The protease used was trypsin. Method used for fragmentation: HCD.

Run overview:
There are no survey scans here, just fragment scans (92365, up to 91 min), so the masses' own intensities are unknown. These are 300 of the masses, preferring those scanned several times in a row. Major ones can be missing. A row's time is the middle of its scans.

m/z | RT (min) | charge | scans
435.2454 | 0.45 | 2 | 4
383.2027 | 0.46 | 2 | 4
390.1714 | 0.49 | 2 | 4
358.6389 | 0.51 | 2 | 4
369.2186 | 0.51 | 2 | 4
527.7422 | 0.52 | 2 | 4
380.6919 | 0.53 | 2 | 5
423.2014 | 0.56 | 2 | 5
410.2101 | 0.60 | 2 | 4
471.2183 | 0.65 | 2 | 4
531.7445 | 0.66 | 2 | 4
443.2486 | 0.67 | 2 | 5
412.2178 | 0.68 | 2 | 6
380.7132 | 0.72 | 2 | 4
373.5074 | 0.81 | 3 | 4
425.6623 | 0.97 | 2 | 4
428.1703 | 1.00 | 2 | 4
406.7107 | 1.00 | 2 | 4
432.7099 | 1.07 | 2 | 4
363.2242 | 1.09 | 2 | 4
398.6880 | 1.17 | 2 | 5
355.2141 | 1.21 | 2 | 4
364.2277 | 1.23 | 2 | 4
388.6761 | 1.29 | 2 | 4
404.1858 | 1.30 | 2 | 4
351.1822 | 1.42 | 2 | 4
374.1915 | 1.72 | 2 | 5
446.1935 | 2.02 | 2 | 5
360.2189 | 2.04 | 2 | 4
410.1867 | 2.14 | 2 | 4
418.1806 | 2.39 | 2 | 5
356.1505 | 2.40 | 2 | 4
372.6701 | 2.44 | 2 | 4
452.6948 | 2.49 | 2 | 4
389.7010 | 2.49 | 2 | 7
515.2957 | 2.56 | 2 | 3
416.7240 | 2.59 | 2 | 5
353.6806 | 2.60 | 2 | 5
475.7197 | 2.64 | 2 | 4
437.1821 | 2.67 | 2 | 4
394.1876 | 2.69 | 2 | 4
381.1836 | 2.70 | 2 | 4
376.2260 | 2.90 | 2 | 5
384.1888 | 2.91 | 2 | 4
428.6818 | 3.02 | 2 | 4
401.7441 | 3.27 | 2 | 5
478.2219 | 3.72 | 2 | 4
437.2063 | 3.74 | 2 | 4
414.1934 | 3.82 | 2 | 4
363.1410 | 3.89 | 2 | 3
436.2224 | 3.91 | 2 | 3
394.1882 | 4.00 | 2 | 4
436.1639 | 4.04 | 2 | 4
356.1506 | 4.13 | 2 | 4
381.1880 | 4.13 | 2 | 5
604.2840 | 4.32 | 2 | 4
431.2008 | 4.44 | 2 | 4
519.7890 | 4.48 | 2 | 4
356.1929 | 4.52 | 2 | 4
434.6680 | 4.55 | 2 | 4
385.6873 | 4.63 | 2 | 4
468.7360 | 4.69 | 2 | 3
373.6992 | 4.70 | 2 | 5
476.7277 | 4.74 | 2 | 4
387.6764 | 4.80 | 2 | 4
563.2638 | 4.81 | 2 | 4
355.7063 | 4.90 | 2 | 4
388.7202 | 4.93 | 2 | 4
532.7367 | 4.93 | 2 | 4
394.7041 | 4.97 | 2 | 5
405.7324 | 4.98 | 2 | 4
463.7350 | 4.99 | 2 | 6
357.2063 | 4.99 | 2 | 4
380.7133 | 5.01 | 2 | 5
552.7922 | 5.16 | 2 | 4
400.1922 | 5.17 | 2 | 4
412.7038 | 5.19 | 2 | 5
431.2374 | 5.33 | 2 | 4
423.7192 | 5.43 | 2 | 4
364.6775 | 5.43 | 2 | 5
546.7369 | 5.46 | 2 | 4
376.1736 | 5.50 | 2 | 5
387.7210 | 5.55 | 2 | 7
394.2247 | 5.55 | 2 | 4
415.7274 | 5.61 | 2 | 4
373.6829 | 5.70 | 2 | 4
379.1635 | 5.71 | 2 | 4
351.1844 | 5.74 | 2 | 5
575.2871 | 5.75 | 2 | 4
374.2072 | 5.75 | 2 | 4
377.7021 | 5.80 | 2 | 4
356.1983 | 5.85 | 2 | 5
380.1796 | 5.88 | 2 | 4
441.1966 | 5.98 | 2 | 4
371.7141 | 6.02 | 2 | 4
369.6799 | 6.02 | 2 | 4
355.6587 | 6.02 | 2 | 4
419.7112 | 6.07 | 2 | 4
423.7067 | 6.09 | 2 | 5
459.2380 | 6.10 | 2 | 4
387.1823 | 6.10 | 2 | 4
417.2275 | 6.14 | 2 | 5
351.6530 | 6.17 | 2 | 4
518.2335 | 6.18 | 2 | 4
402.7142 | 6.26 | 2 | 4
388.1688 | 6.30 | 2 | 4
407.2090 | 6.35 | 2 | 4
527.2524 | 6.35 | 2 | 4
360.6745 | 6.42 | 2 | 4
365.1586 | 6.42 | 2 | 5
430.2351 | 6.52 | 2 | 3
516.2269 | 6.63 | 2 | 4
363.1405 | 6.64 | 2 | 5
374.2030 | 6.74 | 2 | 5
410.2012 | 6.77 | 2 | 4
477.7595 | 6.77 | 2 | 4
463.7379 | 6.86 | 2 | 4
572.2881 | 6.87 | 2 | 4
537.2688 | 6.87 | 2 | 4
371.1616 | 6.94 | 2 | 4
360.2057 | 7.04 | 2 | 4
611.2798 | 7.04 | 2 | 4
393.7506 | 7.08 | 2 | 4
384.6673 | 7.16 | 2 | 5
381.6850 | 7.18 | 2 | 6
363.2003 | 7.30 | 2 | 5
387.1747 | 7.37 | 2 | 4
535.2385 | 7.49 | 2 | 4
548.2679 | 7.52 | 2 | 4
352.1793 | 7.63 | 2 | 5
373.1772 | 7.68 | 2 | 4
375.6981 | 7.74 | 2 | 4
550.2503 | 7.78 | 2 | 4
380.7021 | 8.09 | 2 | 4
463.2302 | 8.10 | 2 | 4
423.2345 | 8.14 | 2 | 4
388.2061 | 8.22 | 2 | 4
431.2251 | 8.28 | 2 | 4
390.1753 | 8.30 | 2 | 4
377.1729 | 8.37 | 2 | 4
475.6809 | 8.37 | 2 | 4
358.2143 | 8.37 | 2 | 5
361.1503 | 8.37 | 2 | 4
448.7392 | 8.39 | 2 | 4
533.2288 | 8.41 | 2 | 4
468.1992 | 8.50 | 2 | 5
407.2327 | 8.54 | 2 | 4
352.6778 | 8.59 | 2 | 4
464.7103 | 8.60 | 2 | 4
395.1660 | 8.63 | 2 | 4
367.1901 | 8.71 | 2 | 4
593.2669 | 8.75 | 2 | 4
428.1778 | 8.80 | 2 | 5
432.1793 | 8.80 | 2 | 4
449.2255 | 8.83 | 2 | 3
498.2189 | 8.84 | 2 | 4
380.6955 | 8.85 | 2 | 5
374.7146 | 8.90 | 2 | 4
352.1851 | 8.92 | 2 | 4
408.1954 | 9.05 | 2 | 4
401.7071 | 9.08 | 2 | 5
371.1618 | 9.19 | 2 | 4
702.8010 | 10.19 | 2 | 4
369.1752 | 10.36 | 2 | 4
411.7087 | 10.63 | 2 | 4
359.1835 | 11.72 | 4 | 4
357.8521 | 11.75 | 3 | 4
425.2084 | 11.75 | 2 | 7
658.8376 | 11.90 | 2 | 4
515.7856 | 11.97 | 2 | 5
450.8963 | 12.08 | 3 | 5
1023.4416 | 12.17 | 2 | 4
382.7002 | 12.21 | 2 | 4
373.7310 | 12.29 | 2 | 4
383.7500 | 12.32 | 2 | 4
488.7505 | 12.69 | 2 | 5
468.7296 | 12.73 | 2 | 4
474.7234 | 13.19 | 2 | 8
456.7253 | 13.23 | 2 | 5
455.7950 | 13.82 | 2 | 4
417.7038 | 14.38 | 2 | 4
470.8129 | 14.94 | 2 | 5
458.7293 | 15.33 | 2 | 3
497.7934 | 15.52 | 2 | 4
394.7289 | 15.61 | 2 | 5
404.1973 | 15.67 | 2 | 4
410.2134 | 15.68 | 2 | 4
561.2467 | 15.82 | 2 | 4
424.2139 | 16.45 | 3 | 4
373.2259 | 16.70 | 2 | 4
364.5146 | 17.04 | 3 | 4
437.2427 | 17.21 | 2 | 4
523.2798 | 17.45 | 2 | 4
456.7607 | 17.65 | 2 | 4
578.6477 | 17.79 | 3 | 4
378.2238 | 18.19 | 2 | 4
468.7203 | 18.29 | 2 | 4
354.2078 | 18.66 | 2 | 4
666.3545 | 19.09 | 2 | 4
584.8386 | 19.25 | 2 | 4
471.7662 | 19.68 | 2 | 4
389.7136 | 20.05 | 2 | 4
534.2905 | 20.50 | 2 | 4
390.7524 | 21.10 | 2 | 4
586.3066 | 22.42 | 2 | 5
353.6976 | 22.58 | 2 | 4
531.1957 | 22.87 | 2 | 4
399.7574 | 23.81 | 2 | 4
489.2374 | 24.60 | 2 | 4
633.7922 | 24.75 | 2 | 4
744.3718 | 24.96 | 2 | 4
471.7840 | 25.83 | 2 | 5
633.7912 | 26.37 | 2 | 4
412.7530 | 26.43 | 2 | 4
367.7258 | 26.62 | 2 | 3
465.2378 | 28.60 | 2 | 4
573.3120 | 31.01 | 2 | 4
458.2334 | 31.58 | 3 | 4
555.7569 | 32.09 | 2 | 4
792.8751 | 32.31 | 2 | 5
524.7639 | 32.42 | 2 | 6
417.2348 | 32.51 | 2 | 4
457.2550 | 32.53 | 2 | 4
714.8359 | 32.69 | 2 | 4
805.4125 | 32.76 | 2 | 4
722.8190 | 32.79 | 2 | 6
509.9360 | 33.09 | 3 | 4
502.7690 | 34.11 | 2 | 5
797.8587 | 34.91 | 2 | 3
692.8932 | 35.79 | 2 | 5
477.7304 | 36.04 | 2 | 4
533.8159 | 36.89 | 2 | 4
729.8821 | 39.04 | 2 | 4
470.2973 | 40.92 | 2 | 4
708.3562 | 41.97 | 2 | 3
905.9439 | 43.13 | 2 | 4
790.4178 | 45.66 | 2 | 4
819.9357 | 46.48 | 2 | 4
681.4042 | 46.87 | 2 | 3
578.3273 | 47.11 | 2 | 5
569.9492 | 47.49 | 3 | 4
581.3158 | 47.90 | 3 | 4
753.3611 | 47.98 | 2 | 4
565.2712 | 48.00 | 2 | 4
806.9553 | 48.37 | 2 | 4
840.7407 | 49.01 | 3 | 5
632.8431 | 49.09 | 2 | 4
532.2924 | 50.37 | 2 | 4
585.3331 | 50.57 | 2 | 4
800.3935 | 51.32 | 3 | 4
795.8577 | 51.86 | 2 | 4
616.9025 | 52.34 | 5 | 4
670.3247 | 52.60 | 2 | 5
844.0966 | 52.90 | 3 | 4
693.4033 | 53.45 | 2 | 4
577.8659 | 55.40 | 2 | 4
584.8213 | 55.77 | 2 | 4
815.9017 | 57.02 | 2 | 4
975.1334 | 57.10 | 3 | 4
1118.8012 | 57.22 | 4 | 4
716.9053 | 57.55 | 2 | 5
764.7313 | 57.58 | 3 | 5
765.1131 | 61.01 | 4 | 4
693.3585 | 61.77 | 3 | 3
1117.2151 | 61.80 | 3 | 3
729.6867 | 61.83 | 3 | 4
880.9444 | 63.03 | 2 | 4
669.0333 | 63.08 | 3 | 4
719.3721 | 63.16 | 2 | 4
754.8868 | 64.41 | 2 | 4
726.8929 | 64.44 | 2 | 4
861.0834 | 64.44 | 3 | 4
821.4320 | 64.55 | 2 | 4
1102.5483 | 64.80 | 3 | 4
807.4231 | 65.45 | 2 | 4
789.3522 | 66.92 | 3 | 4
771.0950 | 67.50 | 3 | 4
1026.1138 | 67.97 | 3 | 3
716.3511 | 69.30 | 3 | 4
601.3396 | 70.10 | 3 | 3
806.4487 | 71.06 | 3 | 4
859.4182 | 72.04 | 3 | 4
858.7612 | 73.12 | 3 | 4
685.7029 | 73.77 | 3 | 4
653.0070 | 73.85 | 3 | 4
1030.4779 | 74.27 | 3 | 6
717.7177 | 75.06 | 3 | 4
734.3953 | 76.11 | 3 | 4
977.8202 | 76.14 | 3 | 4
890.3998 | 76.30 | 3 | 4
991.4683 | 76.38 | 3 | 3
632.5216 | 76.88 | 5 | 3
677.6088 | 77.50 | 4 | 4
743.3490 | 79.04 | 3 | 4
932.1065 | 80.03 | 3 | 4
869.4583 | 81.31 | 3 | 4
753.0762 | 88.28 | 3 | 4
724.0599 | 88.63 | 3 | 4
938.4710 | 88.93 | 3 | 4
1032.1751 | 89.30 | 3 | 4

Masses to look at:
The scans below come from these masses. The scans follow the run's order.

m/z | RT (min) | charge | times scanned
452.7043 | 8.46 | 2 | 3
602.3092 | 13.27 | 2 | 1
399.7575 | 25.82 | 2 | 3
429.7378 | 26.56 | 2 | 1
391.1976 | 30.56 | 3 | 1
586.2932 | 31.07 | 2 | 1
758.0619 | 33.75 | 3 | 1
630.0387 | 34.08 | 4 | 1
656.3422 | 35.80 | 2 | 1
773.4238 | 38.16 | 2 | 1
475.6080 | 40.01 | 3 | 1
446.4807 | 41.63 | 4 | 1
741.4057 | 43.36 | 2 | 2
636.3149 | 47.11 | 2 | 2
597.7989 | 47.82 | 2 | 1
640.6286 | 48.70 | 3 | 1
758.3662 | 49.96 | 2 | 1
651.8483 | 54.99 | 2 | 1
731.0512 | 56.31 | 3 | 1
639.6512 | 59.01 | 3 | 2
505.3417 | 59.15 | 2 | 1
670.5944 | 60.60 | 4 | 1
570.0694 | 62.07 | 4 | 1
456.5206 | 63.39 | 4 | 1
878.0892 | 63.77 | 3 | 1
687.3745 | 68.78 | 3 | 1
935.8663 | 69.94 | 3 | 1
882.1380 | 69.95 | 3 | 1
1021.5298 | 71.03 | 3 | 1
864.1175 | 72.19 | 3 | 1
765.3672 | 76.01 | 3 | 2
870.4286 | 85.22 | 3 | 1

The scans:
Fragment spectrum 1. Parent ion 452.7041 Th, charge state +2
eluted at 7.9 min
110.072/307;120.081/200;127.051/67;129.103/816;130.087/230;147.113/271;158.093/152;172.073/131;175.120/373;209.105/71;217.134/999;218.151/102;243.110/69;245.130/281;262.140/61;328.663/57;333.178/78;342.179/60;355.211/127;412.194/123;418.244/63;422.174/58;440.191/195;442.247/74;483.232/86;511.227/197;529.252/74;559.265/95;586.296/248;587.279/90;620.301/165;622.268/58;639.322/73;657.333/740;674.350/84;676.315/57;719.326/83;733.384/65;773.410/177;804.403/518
Assigned peaks: 129.103: y1-H2O | 130.087: y1-NH3 | 147.113: y1 | 158.093: a2 | 218.151: y2 | 333.178: y3 | 622.268: y6 | 719.326: y7
Candidate sequences:
1) NAPDSSDAK (0.90)

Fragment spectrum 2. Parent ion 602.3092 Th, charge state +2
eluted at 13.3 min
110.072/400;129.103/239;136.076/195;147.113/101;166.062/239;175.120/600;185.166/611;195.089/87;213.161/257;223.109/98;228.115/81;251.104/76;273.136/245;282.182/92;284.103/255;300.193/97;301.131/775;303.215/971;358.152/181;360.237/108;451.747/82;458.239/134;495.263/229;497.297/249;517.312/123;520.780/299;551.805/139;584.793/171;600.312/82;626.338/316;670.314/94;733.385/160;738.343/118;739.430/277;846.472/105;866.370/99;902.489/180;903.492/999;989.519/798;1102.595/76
Assigned peaks: 110.072: imm H | 136.076: imm Y | 175.120: y1 | 195.089: int HG | 273.136: a2 | 301.131: b2 | 303.215: y2 | 358.152: b3 | 517.312: y4 | 520.780: y9++ | 733.385: y6 | 846.472: y7 | 903.492: y8
Candidate sequences:
1) YHGLTDVDKR (0.99)
Looks chimeric with: VLSYIEHGKR/2 at m/z 601.34, with 213.161: b2 | 300.193: b3 | 360.237: y3 | 497.297: y4 | 626.338: y5 | 902.489: y7 | 989.519: y8

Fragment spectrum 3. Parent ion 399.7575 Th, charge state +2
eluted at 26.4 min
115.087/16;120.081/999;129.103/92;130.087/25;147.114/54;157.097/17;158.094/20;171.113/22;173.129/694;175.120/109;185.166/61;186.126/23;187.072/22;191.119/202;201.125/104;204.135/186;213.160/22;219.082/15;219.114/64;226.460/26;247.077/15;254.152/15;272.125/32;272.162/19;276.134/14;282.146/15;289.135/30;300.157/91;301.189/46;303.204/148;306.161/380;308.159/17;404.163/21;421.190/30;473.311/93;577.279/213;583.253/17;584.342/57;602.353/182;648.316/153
Assigned peaks: none made
Candidate sequences: unassigned

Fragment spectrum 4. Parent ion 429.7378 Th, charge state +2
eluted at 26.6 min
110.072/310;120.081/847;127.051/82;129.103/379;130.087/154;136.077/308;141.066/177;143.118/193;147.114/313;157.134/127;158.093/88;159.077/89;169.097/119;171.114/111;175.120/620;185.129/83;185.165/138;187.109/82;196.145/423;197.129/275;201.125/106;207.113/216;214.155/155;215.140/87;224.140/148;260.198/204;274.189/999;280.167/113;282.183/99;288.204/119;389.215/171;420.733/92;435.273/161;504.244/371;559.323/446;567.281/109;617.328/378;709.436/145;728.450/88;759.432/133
Assigned peaks: 158.093: y1-NH3 | 175.120: y1 | 214.155: a2 | 224.140: b2-H2O | 274.189: y2 | 389.215: y3 | 420.733: prec-H2O++ | 504.244: y4 | 567.281: b5-H2O | 617.328: y5
Candidate sequences:
1) QLIDDVR (0.98)

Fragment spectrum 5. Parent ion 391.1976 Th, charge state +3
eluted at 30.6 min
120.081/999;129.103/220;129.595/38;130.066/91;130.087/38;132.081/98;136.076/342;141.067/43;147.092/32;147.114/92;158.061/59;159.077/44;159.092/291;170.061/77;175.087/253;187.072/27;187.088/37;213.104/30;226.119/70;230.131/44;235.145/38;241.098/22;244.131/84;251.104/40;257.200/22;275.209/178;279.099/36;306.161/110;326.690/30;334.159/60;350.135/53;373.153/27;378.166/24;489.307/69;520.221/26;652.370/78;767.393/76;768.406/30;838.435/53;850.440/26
Assigned peaks: 120.081: imm F | 129.103: y1-H2O | 129.595: y2-NH3++ | 130.087: y1-NH3 | 136.076: imm Y | 147.114: y1 | 159.077: int AD-CO | 159.092: imm W | 187.072: int AD | 244.131: int DK | 251.104: int DY-CO | 257.200: y2-H2O | 275.209: y2 | 279.099: int DY | 306.161: a2 | 326.690: y5++ | 334.159: b2 | 350.135: int ADY | 373.153: int WAD | 378.166: int DYV | 489.307: y4 | 520.221: b4 | 652.370: y5 | 767.393: y6 | 838.435: y7
Candidate sequences:
1) FWADYVDKK (0.99)

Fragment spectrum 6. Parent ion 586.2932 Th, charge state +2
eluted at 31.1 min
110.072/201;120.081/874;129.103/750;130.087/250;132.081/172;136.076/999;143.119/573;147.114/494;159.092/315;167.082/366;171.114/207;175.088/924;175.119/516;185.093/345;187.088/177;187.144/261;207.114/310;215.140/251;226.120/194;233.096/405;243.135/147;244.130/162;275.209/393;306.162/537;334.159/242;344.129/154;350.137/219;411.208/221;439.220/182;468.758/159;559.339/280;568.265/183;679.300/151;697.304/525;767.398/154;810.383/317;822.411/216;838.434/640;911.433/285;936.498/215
The same neutral mass as scan 5, in a different charge state. The peaks in common include that scan's b2, y1, y2, y6 and y7.
Assigned peaks: 120.081: imm F | 129.103: y1-H2O | 130.087: y1-NH3 | 136.076: imm Y | 147.114: y1 | 159.092: imm W | 275.209: y2 | 306.162: a2 | 334.159: b2 | 350.137: int ADY | 411.208: y7-NH3++ | 767.398: y6 | 838.434: y7
Candidate sequences:
1) FWADYVDKK (0.98)

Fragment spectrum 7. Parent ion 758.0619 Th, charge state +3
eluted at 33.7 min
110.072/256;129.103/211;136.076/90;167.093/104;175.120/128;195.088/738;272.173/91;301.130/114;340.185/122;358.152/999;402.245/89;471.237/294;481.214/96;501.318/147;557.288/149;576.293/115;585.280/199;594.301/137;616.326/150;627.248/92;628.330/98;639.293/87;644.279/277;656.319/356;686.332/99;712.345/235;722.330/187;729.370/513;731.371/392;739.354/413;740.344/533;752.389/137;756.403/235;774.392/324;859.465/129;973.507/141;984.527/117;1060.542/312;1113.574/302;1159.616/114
Assigned peaks: 175.120: y1 | 340.185: int PLE | 402.245: y4 | 501.318: y5 | 557.288: b10++ | 576.293: b5 | 656.319: b6-NH3 | 731.371: y7 | 752.389: prec-NH3+++ | 774.392: b7 | 859.465: y8 | 973.507: y9 | 984.527: b9 | 1060.542: y10 | 1113.574: b10 | 1159.616: y11
Candidate sequences:
1) ASNRFPTPLEVSNKDDVAVGR (0.99)

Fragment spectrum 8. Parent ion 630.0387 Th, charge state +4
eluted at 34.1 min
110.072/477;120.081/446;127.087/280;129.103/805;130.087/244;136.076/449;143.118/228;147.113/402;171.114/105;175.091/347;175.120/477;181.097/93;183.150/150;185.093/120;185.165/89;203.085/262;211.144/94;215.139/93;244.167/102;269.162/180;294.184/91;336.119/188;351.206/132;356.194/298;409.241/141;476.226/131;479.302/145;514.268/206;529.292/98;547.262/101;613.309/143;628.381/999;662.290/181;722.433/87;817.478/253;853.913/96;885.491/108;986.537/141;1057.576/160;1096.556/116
Assigned peaks: 120.081: imm F | 129.103: y1-H2O | 130.087: y1-NH3 | 147.113: y1 | 476.226: b4 | 547.262: b5 | 613.309: y10++ | 662.290: b6 | 1096.556: y9
Candidate sequences:
1) RGDFADENNATTESDIEETFKK (0.90)

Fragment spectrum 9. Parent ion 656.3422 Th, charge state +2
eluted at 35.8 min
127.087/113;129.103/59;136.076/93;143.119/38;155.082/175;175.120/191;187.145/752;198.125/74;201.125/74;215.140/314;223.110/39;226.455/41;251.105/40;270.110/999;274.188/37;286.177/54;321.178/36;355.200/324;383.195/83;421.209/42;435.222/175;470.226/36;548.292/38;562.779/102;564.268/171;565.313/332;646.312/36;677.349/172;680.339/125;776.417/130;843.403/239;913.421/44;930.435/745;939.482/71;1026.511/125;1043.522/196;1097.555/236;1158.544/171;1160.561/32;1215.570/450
Assigned peaks: 129.103: y1-H2O | 136.076: imm Y | 187.145: a2 | 215.140: b2 | 286.177: b3 | 321.178: y3 | 355.200: b4-H2O | 421.209: int ASYV | 435.222: y5 | 564.268: y6 | 677.349: y7 | 776.417: y8 | 939.482: y9 | 1026.511: y10 | 1097.555: y11
Candidate sequences:
1) TLASYVIEGGSSK (0.99)

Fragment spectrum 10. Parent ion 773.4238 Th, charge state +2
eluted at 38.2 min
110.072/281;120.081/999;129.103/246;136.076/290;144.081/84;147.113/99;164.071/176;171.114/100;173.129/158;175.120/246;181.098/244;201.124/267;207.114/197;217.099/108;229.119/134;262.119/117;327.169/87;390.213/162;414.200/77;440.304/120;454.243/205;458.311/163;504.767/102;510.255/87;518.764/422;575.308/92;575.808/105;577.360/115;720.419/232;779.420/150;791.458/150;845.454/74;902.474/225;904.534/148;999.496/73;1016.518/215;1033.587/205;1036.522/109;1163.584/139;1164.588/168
Assigned peaks: 110.072: imm H | 175.120: y1 | 201.124: a2 | 229.119: b2 | 414.200: b4 | 720.419: y6 | 791.458: y7 | 904.534: y8 | 1033.587: y9
Candidate sequences:
1) DIANVELAPTHPIR (0.99)

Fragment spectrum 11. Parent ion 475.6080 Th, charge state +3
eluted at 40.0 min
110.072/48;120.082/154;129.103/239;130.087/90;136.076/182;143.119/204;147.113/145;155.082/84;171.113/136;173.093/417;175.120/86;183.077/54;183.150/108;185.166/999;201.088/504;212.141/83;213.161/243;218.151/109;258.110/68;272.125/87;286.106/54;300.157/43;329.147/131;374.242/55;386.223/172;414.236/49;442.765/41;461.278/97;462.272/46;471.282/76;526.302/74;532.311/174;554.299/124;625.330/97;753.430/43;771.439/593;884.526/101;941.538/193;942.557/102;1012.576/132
Assigned peaks: 129.103: y1-H2O | 130.087: y1-NH3 | 143.119: int VA-CO | 147.113: y1 | 171.113: int VA | 173.093: int AE-CO | 183.077: int AE-H2O | 185.166: a2 | 201.088: int AE | 213.161: b2 | 218.151: y2 | 258.110: int EAG | 272.125: int AEA | 300.157: int VAE | 329.147: int AEAG | 374.242: y4 | 386.223: y9++ | 442.765: y10++ | 461.278: y5 | 462.272: y11-H2O++ | 471.282: y11++ | 532.311: y6 | 753.430: y9-H2O | 771.439: y9 | 884.526: y10 | 941.538: y11 | 1012.576: y12
Candidate sequences:
1) LVAEAGIGT[-18.0106]VASGVAK (0.85)
2) another sequence or form (0.15)

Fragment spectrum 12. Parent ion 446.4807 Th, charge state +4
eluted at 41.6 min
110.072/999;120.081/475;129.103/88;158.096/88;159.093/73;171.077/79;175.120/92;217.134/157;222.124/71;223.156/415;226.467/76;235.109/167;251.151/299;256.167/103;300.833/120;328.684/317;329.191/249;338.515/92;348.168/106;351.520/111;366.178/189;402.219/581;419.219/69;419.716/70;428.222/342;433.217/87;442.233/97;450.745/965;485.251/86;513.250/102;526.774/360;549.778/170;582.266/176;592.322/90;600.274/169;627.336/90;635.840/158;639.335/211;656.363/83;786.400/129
Assigned peaks: 110.072: imm H | 120.081: imm F | 171.077: int TS[-18.0106] | 175.120: y1 | 223.156: a2 | 235.109: int FS | 251.151: b2 | 300.833: y9+++ | 328.684: y7++ | 329.191: y3 | 348.168: b3-H2O | 366.178: b3 | 402.219: y8++ | 433.217: b8-H2O++ | 450.745: y9++ | 485.251: y10++ | 513.250: b4 | 526.774: y11-H2O++ | 582.266: b5-H2O | 592.322: y12++ | 600.274: b5 | 635.840: y13++ | 639.335: y7-NH3 | 656.363: y7 | 786.400: y8-NH3
Candidate sequences:
1) HIDFSLTS[-18.0106]PFGGGRPGR (0.75)
2) HIDFSLT[-18.0106]SPFGGGRPGR (0.15)

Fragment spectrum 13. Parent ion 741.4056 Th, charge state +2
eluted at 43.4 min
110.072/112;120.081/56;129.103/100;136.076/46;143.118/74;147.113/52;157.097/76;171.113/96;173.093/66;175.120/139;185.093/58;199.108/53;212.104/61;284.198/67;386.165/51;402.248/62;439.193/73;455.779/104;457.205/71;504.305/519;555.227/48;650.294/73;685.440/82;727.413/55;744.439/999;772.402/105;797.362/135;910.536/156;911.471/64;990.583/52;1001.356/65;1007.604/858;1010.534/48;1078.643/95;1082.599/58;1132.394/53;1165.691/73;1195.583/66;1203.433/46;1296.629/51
Assigned peaks: 143.118: int GL-CO | 171.113: int GL | 173.093: b2 | 175.120: y1 | 212.104: b3-H2O | 284.198: int GLL | 386.165: b5-H2O | 402.248: y4 | 455.779: y9++ | 457.205: b6-H2O | 504.305: y10++ | 685.440: y7 | 990.583: y10-NH3 | 1007.604: y10 | 1078.643: y11
Candidate sequences:
1) ATGSSAPPQGLLGLGR (0.99)
Looks chimeric with: SPTGEVIFGGETMR/2 at m/z 740.86, with 185.093: b2 | 650.294: y6 | 797.362: y7 | 1195.583: y11 | 1296.629: y12

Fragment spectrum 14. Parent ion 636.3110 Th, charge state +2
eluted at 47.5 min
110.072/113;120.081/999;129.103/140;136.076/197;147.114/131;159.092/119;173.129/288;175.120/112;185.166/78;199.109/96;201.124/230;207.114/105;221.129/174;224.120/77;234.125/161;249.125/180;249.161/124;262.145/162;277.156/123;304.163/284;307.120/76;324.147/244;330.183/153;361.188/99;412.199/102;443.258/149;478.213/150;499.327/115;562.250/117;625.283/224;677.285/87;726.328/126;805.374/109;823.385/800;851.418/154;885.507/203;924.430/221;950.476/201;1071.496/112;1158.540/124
Assigned peaks: 120.081: imm F | 129.103: y1-H2O | 147.114: y1 | 173.129: a2 | 199.109: int TP | 201.124: b2 | 221.129: int FT-CO | 249.125: int FT | 262.145: y2 | 330.183: b3-H2O | 412.199: y7++ | 478.213: y4 | 562.250: int PTFTD | 625.283: y5 | 726.328: y6 | 805.374: y7-H2O | 823.385: y7 | 924.430: y8 | 1071.496: y9 | 1158.540: y10
Candidate sequences:
1) LSFTPTFTDDK (0.99)

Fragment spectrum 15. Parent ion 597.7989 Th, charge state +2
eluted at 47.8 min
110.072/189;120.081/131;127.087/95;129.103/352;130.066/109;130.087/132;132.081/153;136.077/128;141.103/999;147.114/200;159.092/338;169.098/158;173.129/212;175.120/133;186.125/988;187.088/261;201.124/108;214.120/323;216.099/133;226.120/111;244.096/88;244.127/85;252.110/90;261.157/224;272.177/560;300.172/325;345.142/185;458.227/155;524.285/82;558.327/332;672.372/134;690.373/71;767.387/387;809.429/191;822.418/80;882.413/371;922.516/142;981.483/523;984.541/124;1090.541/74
Assigned peaks: 120.081: imm F | 159.092: imm W | 175.120: y1 | 186.125: a2 | 214.120: b2 | 524.285: y4 | 767.387: y6 | 882.413: y7 | 981.483: y8
Candidate sequences:
1) NVVDGWTTFR (0.99)
Looks chimeric with: IWITNEIIHNPTVNK/3 at m/z 598.00, with 147.114: y1 | 261.157: y2 | 300.172: b2 | 558.327: y5 | 672.372: y6 | 809.429: y7 | 922.516: y8

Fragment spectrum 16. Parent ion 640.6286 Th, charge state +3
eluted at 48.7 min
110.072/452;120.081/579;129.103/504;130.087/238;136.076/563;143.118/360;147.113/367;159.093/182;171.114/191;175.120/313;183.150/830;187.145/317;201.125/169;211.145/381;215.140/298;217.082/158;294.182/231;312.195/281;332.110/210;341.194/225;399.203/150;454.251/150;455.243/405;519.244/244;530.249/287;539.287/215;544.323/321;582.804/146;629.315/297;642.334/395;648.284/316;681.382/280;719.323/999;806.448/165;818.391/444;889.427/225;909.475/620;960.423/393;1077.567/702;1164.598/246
Assigned peaks: 129.103: y1-H2O | 130.087: y1-NH3 | 147.113: y1 | 332.110: int TDD | 399.203: b4 | 519.244: y4 | 530.249: b5 | 629.315: b6 | 648.284: y5 | 719.323: y6 | 818.391: y7 | 889.427: y8 | 960.423: b9
Candidate sequences:
1) PMLGMVTDDAAVAENEEK (0.98)

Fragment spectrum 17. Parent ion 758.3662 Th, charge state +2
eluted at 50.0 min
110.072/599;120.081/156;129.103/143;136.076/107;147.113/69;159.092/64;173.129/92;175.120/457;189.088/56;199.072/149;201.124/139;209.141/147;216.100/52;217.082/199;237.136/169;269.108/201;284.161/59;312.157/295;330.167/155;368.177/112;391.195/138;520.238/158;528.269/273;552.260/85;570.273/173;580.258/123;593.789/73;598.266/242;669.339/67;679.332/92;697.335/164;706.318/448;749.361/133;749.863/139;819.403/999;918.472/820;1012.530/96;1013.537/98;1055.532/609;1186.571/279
Assigned peaks: 110.072: imm H | 159.092: imm W | 173.129: int SI-CO | 175.120: y1 | 189.088: a2 | 199.072: b2-H2O | 201.124: int SI | 209.141: int HV-CO | 217.082: b2 | 237.136: int HV | 269.108: int MH | 312.157: b3-H2O | 330.167: b3 | 368.177: int MHV | 391.195: y3 | 520.238: y4 | 528.269: y8++ | 570.273: a5 | 580.258: b5-H2O | 593.789: y9++ | 598.266: b5 | 669.339: a6 | 679.332: b6-H2O | 697.335: b6 | 706.318: y5 | 749.361: prec-H2O++ | 749.863: prec-H2O++ 13C | 819.403: y6 | 918.472: y7 | 1055.532: y8 | 1186.571: y9
Candidate sequences:
1) ESIMHVLWETDR (0.99)

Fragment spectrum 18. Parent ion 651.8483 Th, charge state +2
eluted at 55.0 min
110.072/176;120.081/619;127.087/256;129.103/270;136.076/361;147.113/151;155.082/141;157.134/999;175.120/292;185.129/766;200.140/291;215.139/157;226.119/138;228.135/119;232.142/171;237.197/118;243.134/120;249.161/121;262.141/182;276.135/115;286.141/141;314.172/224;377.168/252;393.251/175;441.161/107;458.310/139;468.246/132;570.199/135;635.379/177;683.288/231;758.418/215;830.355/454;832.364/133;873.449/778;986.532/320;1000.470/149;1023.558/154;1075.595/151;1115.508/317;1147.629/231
Assigned peaks: 129.103: y1-H2O | 147.113: y1
Candidate sequences:
1) QSTVGDVLNEIK (0.30)
2) QSTIGDVLNDLK (0.05)
3) another sequence or form (0.65)

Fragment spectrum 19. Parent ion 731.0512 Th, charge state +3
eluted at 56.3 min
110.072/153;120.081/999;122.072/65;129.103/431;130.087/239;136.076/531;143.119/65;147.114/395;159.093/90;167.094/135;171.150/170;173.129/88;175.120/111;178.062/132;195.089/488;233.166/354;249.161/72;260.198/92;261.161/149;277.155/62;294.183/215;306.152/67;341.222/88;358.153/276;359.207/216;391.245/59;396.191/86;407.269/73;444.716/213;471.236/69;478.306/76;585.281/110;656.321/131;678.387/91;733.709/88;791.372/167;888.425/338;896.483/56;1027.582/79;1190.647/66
Assigned peaks: 136.076: imm Y | 175.120: y1 | 341.222: int VQL | 359.207: y3 | 396.191: y7++ | 444.716: y8++ | 791.372: y7 | 888.425: y8 | 1027.582: b10 | 1190.647: b11
Candidate sequences:
1) KDGVQLTATLYLPPGYDPSR (0.90)

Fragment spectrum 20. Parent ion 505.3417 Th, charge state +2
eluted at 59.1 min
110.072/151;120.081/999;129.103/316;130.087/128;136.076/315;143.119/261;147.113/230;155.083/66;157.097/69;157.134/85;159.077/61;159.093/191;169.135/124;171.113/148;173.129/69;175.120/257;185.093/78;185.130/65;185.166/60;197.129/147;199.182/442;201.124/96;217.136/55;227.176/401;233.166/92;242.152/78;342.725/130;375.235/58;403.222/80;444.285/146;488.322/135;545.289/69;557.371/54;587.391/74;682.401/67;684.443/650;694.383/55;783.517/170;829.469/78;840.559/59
Assigned peaks: 175.120: y1 | 199.182: a2 | 227.176: b2 | 342.725: y6++ | 375.235: y3 | 488.322: y4 | 587.391: y5 | 684.443: y6 | 783.517: y7
Candidate sequences:
1) LIVPVLLSR (0.50)
2) LIVPVILSR (0.50)

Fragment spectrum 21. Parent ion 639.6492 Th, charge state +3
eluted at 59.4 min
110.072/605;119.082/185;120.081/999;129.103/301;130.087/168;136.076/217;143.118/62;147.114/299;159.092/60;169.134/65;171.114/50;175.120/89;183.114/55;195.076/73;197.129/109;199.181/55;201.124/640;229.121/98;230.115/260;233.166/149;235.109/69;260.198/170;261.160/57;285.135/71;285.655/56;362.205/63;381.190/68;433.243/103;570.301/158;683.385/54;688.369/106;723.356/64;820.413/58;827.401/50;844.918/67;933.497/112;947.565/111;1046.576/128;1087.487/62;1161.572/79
Assigned peaks: 110.072: imm H | 120.081: imm F | 129.103: y1-H2O | 130.087: y1-NH3 | 147.114: y1 | 201.124: a2 | 229.121: b2 | 233.166: int FL-CO | 261.160: int FL | 285.135: int HF | 285.655: y5++ | 362.205: y3 | 381.190: int SGVH | 433.243: y4 | 570.301: y5 | 683.385: y6 | 723.356: y12++ | 827.401: b8 | 844.918: y15++ | 1087.487: b10 | 1161.572: y10
Candidate sequences:
1) DLSGVHFAMEFLHANTK (0.99)

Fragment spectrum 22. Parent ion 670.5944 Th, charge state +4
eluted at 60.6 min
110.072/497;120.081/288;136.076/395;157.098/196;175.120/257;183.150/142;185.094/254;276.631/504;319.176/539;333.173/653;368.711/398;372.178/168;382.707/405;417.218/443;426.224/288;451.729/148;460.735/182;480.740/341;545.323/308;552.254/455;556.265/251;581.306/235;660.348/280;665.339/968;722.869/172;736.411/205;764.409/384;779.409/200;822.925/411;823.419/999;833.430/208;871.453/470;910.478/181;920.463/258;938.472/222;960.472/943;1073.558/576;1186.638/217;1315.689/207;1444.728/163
Assigned peaks: 110.072: imm H | 136.076: imm Y | 157.098: int SP-CO | 175.120: y1 | 185.094: int SP | 276.631: b4++ | 333.173: b5++ | 372.178: int EEL | 382.707: b6++ | 417.218: b7-H2O++ | 426.224: b7++ | 460.735: b8-H2O++ | 480.740: y7++ | 545.323: y4 | 552.254: b4 | 556.265: int PSLEE | 581.306: y14+++ | 660.348: y5 | 665.339: b5 | 722.869: y11++ | 736.411: a6 | 764.409: b6 | 779.409: y12++ | 822.925: y13++ | 823.419: y6 | 833.430: b7-H2O | 871.453: y14++ | 910.478: a8 | 920.463: b8-H2O | 938.472: b8 | 960.472: y7 | 1073.558: y8 | 1186.638: y9 | 1315.689: y10 | 1444.728: y11
Candidate sequences:
1) HREELVSSPSLEEIIHYDLWAR (0.99)

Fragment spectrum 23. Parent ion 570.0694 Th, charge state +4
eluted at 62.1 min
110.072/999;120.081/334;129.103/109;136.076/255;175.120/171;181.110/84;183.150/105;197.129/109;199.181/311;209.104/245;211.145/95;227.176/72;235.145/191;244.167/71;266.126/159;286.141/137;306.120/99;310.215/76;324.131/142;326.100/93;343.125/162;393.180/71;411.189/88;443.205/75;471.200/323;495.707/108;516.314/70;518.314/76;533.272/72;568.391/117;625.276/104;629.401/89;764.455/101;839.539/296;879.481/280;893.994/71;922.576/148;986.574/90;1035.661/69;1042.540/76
Assigned peaks: 110.072: imm H | 120.081: imm F | 175.120: y1 | 199.181: a2 | 227.176: b2 | 266.126: int GAH | 516.314: y4 | 629.401: y5 | 839.539: y7 | 922.576: y8-CH4SO | 986.574: y8 | 1035.661: y9-CH4SO
Candidate sequences:
1) IIGAHFFSPAHIM[+15.9949]PLLEIVR (0.90)

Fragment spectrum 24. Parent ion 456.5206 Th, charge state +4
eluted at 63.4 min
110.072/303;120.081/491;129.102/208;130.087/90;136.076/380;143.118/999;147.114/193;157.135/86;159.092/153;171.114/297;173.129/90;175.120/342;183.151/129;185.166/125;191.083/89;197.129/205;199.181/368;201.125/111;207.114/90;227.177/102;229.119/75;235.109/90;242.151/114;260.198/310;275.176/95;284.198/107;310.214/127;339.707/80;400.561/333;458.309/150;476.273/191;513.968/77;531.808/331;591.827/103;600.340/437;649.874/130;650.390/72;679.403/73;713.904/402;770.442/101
Assigned peaks: 110.072: imm H | 120.081: imm F | 143.118: a2 | 171.114: b2 | 173.129: int SL-CO | 175.120: y1 | 199.181: int IL-CO | 201.125: int SL | 227.177: int IL | 229.119: int VE | 242.151: int LGA | 284.198: b3 | 339.707: y5++ | 400.561: y10+++ | 476.273: y13+++ | 513.968: y14+++ | 531.808: y9++ | 591.827: y10-NH3++ | 600.340: y10++ | 649.874: y11++ | 713.904: y13++ | 770.442: y14++
Candidate sequences:
1) GILLGAVHGVVESLFRR (0.99)

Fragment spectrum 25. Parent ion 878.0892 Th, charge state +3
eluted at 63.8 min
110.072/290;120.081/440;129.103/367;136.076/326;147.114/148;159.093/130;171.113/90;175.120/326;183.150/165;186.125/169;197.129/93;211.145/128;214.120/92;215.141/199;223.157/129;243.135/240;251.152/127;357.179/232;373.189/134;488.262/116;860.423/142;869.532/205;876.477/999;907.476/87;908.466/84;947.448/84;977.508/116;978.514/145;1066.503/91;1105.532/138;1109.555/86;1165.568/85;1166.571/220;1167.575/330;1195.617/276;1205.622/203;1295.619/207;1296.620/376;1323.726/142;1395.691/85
Assigned peaks: 110.072: imm H | 120.081: imm F | 175.120: y1 | 488.262: y4 | 860.423: y8 | 1066.503: b9-NH3 | 1105.532: y11
Candidate sequences:
1) QPEHVMTFLLAEMGTSGSLDGQQR (0.60)
2) another sequence or form (0.40)

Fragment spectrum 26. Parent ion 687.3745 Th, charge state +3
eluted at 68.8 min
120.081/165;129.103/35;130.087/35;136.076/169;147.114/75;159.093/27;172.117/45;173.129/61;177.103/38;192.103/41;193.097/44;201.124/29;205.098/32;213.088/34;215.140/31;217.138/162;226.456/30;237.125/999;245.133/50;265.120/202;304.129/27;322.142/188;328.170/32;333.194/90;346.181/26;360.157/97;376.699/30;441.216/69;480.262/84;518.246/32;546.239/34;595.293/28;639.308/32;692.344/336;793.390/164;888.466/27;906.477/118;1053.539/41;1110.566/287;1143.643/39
Assigned peaks: 120.081: imm F | 129.103: y1-H2O | 130.087: y1-NH3 | 147.114: y1 | 217.138: a2 | 245.133: b2 | 328.170: b3-H2O | 346.181: b3 | 1143.643: y10
Candidate sequences:
1) MITVSVSGAAGMIANHLLFK (0.60)
2) another sequence or form (0.40)
Looks chimeric with: TYGFLTPDFWK/2 at m/z 687.84, with 265.120: b2 | 322.142: b3 | 333.194: y2 | 480.262: y3 | 692.344: y5 | 793.390: y6 | 906.477: y7 | 1053.539: y8 | 1110.566: y9

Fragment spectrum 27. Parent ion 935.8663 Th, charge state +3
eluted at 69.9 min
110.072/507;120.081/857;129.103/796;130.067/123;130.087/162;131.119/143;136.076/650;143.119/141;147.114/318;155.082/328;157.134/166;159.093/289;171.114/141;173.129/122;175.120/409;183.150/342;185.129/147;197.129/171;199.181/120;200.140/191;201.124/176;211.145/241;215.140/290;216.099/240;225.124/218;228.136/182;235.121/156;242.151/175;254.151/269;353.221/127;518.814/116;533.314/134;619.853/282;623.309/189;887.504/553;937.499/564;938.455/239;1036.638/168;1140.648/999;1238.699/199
Assigned peaks: 129.103: y1-H2O | 130.087: y1-NH3 | 147.114: y1 | 159.093: imm W | 199.181: a2 | 242.151: int GLA | 254.151: int PGV | 518.814: b10++ | 533.314: y4 | 619.853: b12++ | 887.504: y8 | 1140.648: y11 | 1238.699: b12
Candidate sequences:
1) ILRPGLAVSEMAVSQLPGVPSAVWTVK (0.60)
2) another sequence or form (0.40)

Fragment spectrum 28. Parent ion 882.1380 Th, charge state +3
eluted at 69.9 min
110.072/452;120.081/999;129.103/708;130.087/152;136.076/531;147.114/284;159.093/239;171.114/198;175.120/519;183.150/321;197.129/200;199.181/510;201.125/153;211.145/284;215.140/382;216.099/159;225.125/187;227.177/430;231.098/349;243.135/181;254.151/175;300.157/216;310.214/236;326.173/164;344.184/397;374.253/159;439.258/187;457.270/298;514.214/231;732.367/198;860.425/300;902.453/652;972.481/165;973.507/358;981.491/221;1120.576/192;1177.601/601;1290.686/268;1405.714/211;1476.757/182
Assigned peaks: 120.081: imm F | 171.114: int LG | 175.120: y1 | 197.129: int LT-H2O | 199.181: a2 | 215.140: int LT | 225.125: int EL-H2O | 227.177: b2 | 231.098: int TE | 243.135: int EL | 300.157: int TPT | 310.214: b3-H2O | 326.173: int LTE-H2O | 344.184: int LTE | 374.253: y3 | 439.258: b4-H2O | 457.270: b4 | 514.214: int PTEAD | 732.367: y6 | 860.425: y7 | 902.453: y16++ | 972.481: y18-H2O++ | 973.507: y8 | 981.491: y18++ | 1120.576: y9 | 1177.601: y10 | 1290.686: y11 | 1405.714: y12 | 1476.757: y13
Candidate sequences:
1) LLTELLGTPTEADLGFLQNEDAKR (0.90)

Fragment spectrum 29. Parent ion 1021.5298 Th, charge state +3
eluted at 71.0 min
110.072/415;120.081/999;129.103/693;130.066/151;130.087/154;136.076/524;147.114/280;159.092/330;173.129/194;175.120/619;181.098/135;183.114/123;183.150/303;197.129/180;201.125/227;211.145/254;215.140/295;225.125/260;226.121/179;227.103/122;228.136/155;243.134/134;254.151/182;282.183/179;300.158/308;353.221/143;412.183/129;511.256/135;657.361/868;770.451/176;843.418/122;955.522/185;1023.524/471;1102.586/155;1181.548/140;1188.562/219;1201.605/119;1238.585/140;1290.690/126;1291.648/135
Assigned peaks: 110.072: imm H | 120.081: imm F | 129.103: y1-H2O | 130.087: y1-NH3 | 136.076: imm Y | 147.114: y1 | 173.129: a2 | 183.114: b2-H2O | 183.150: int LP-CO | 201.125: b2 | 211.145: int LP | 226.121: int QP | 228.136: int VQ | 282.183: b3-H2O | 353.221: int ALPA | 412.183: int PADQ | 511.256: int PADQV | 657.361: y6 | 770.451: y7 | 955.522: y9 | 1102.586: y10 | 1290.690: y12
Candidate sequences:
1) VTVFQQPHYLANFVQSTFNALPADQVK (0.90)

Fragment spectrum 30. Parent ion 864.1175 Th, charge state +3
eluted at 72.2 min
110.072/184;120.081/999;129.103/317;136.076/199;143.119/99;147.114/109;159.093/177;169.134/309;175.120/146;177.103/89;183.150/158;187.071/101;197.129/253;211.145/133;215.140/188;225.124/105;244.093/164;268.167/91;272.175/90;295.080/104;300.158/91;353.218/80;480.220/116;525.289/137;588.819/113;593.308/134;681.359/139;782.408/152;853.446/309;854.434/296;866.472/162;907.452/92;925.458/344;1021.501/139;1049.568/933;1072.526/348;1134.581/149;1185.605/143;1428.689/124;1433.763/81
Assigned peaks: 110.072: imm H | 120.081: imm F | 129.103: y1-H2O | 147.114: y1 | 159.093: y3-H2O++ | 169.134: int PV-CO | 183.150: int IP-CO | 187.071: int GE | 197.129: int PV | 211.145: int IP | 244.093: int GEG | 268.167: int GIP | 300.158: int IGE | 480.220: b4 | 525.289: y11++ | 593.308: b5 | 681.359: y7 | 782.408: y8 | 853.446: y9 | 907.452: b9-H2O | 925.458: b9 | 1049.568: y11 | 1072.526: b10 | 1185.605: b11 | 1428.689: b14
Candidate sequences:
1) EHNVLGGFAFIGEGIPVATGAAFTSK (0.90)

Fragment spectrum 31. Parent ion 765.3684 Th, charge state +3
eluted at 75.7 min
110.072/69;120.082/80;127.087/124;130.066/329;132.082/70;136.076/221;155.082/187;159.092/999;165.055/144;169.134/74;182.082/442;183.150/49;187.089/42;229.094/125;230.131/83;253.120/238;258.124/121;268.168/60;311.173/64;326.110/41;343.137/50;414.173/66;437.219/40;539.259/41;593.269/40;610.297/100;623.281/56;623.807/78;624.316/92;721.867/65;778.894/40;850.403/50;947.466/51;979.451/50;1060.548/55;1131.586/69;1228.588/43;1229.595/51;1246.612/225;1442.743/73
Assigned peaks: 110.072: imm H | 127.087: a2 | 136.076: imm Y | 155.082: b2 | 159.092: imm W | 182.082: y1 | 229.094: int NN | 230.131: int AW-CO | 253.120: y2 | 258.124: int AW | 268.168: b3 | 311.173: int PVN | 343.137: int NNN | 414.173: int NNNA | 437.219: int LADH | 539.259: int PVNNN | 610.297: int PVNNNA | 623.807: b12++ | 721.867: b14++ | 778.894: b15++ | 947.466: b9 | 1060.548: b10 | 1131.586: b11 | 1229.595: b12-NH3 | 1246.612: b12 | 1442.743: b14
Candidate sequences:
1) GPLENLADHLADPVNNNAWAY (0.99)

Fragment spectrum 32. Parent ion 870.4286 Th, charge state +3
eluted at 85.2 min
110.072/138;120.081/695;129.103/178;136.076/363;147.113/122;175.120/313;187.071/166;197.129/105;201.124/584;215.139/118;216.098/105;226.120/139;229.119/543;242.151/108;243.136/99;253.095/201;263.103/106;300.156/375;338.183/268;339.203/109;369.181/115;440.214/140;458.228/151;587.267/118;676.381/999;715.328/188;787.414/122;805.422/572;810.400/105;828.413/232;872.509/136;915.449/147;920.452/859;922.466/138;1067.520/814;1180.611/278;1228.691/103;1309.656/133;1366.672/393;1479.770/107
Assigned peaks: 120.081: imm F | 136.076: imm Y | 175.120: y1 | 187.071: int GE | 201.124: a2 | 215.139: int EL-CO | 216.098: int SQ | 226.120: int PQ | 229.119: b2 | 242.151: int QL | 243.136: int EL | 263.103: int FD | 300.156: b3 | 338.183: y2 | 339.203: int PQI | 369.181: b4-H2O | 440.214: b5-H2O | 458.228: b5 | 587.267: b6 | 676.381: y5 | 715.328: b7 | 787.414: y6-H2O | 805.422: y6 | 810.400: b8-H2O | 828.413: b8 | 915.449: b9 | 920.452: y7 | 1067.520: y8 | 1180.611: y9 | 1309.656: y10 | 1366.672: y11
Candidate sequences:
1) DLASAEQLSSQIGELFDEPQIYR (0.99)

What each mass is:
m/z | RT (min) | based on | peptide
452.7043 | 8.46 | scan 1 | NAPDSSDAK
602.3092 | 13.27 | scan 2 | YHGLTDVDKR
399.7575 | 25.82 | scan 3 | not assigned
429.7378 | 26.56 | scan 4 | QLIDDVR
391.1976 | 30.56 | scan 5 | FWADYVDKK
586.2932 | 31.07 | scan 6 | FWADYVDKK
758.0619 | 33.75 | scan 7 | ASNRFPTPLEVSNKDDVAVGR
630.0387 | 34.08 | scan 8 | RGDFADENNATTESDIEETFKK
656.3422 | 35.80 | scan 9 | TLASYVIEGGSSK
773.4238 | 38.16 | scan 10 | DIANVELAPTHPIR
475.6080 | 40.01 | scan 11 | LVAEAGIGT[-18.0106]VASGVAK
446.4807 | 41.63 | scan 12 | HIDFSLTS[-18.0106]PFGGGRPGR (site uncertain)
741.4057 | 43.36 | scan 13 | ATGSSAPPQGLLGLGR
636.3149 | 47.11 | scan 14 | LSFTPTFTDDK
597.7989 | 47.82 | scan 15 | NVVDGWTTFR
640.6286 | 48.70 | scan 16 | PMLGMVTDDAAVAENEEK
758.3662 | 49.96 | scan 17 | ESIMHVLWETDR
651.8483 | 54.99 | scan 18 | QSTVGDVLNEIK (only a guess)
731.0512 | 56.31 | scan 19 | KDGVQLTATLYLPPGYDPSR
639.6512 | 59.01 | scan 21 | DLSGVHFAMEFLHANTK
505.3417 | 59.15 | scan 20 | LIVPVLLSR (I or L uncertain)
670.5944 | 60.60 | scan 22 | HREELVSSPSLEEIIHYDLWAR
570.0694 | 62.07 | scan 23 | IIGAHFFSPAHIM[+15.9949]PLLEIVR
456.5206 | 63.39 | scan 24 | GILLGAVHGVVESLFRR
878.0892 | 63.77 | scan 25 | QPEHVMTFLLAEMGTSGSLDGQQR (uncertain)
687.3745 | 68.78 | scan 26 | MITVSVSGAAGMIANHLLFK (uncertain)
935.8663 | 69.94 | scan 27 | ILRPGLAVSEMAVSQLPGVPSAVWTVK (uncertain)
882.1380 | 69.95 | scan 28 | LLTELLGTPTEADLGFLQNEDAKR
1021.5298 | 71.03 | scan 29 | VTVFQQPHYLANFVQSTFNALPADQVK
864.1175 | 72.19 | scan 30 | EHNVLGGFAFIGEGIPVATGAAFTSK
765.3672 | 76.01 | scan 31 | GPLENLADHLADPVNNNAWAY
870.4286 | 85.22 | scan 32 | DLASAEQLSSQIGELFDEPQIYR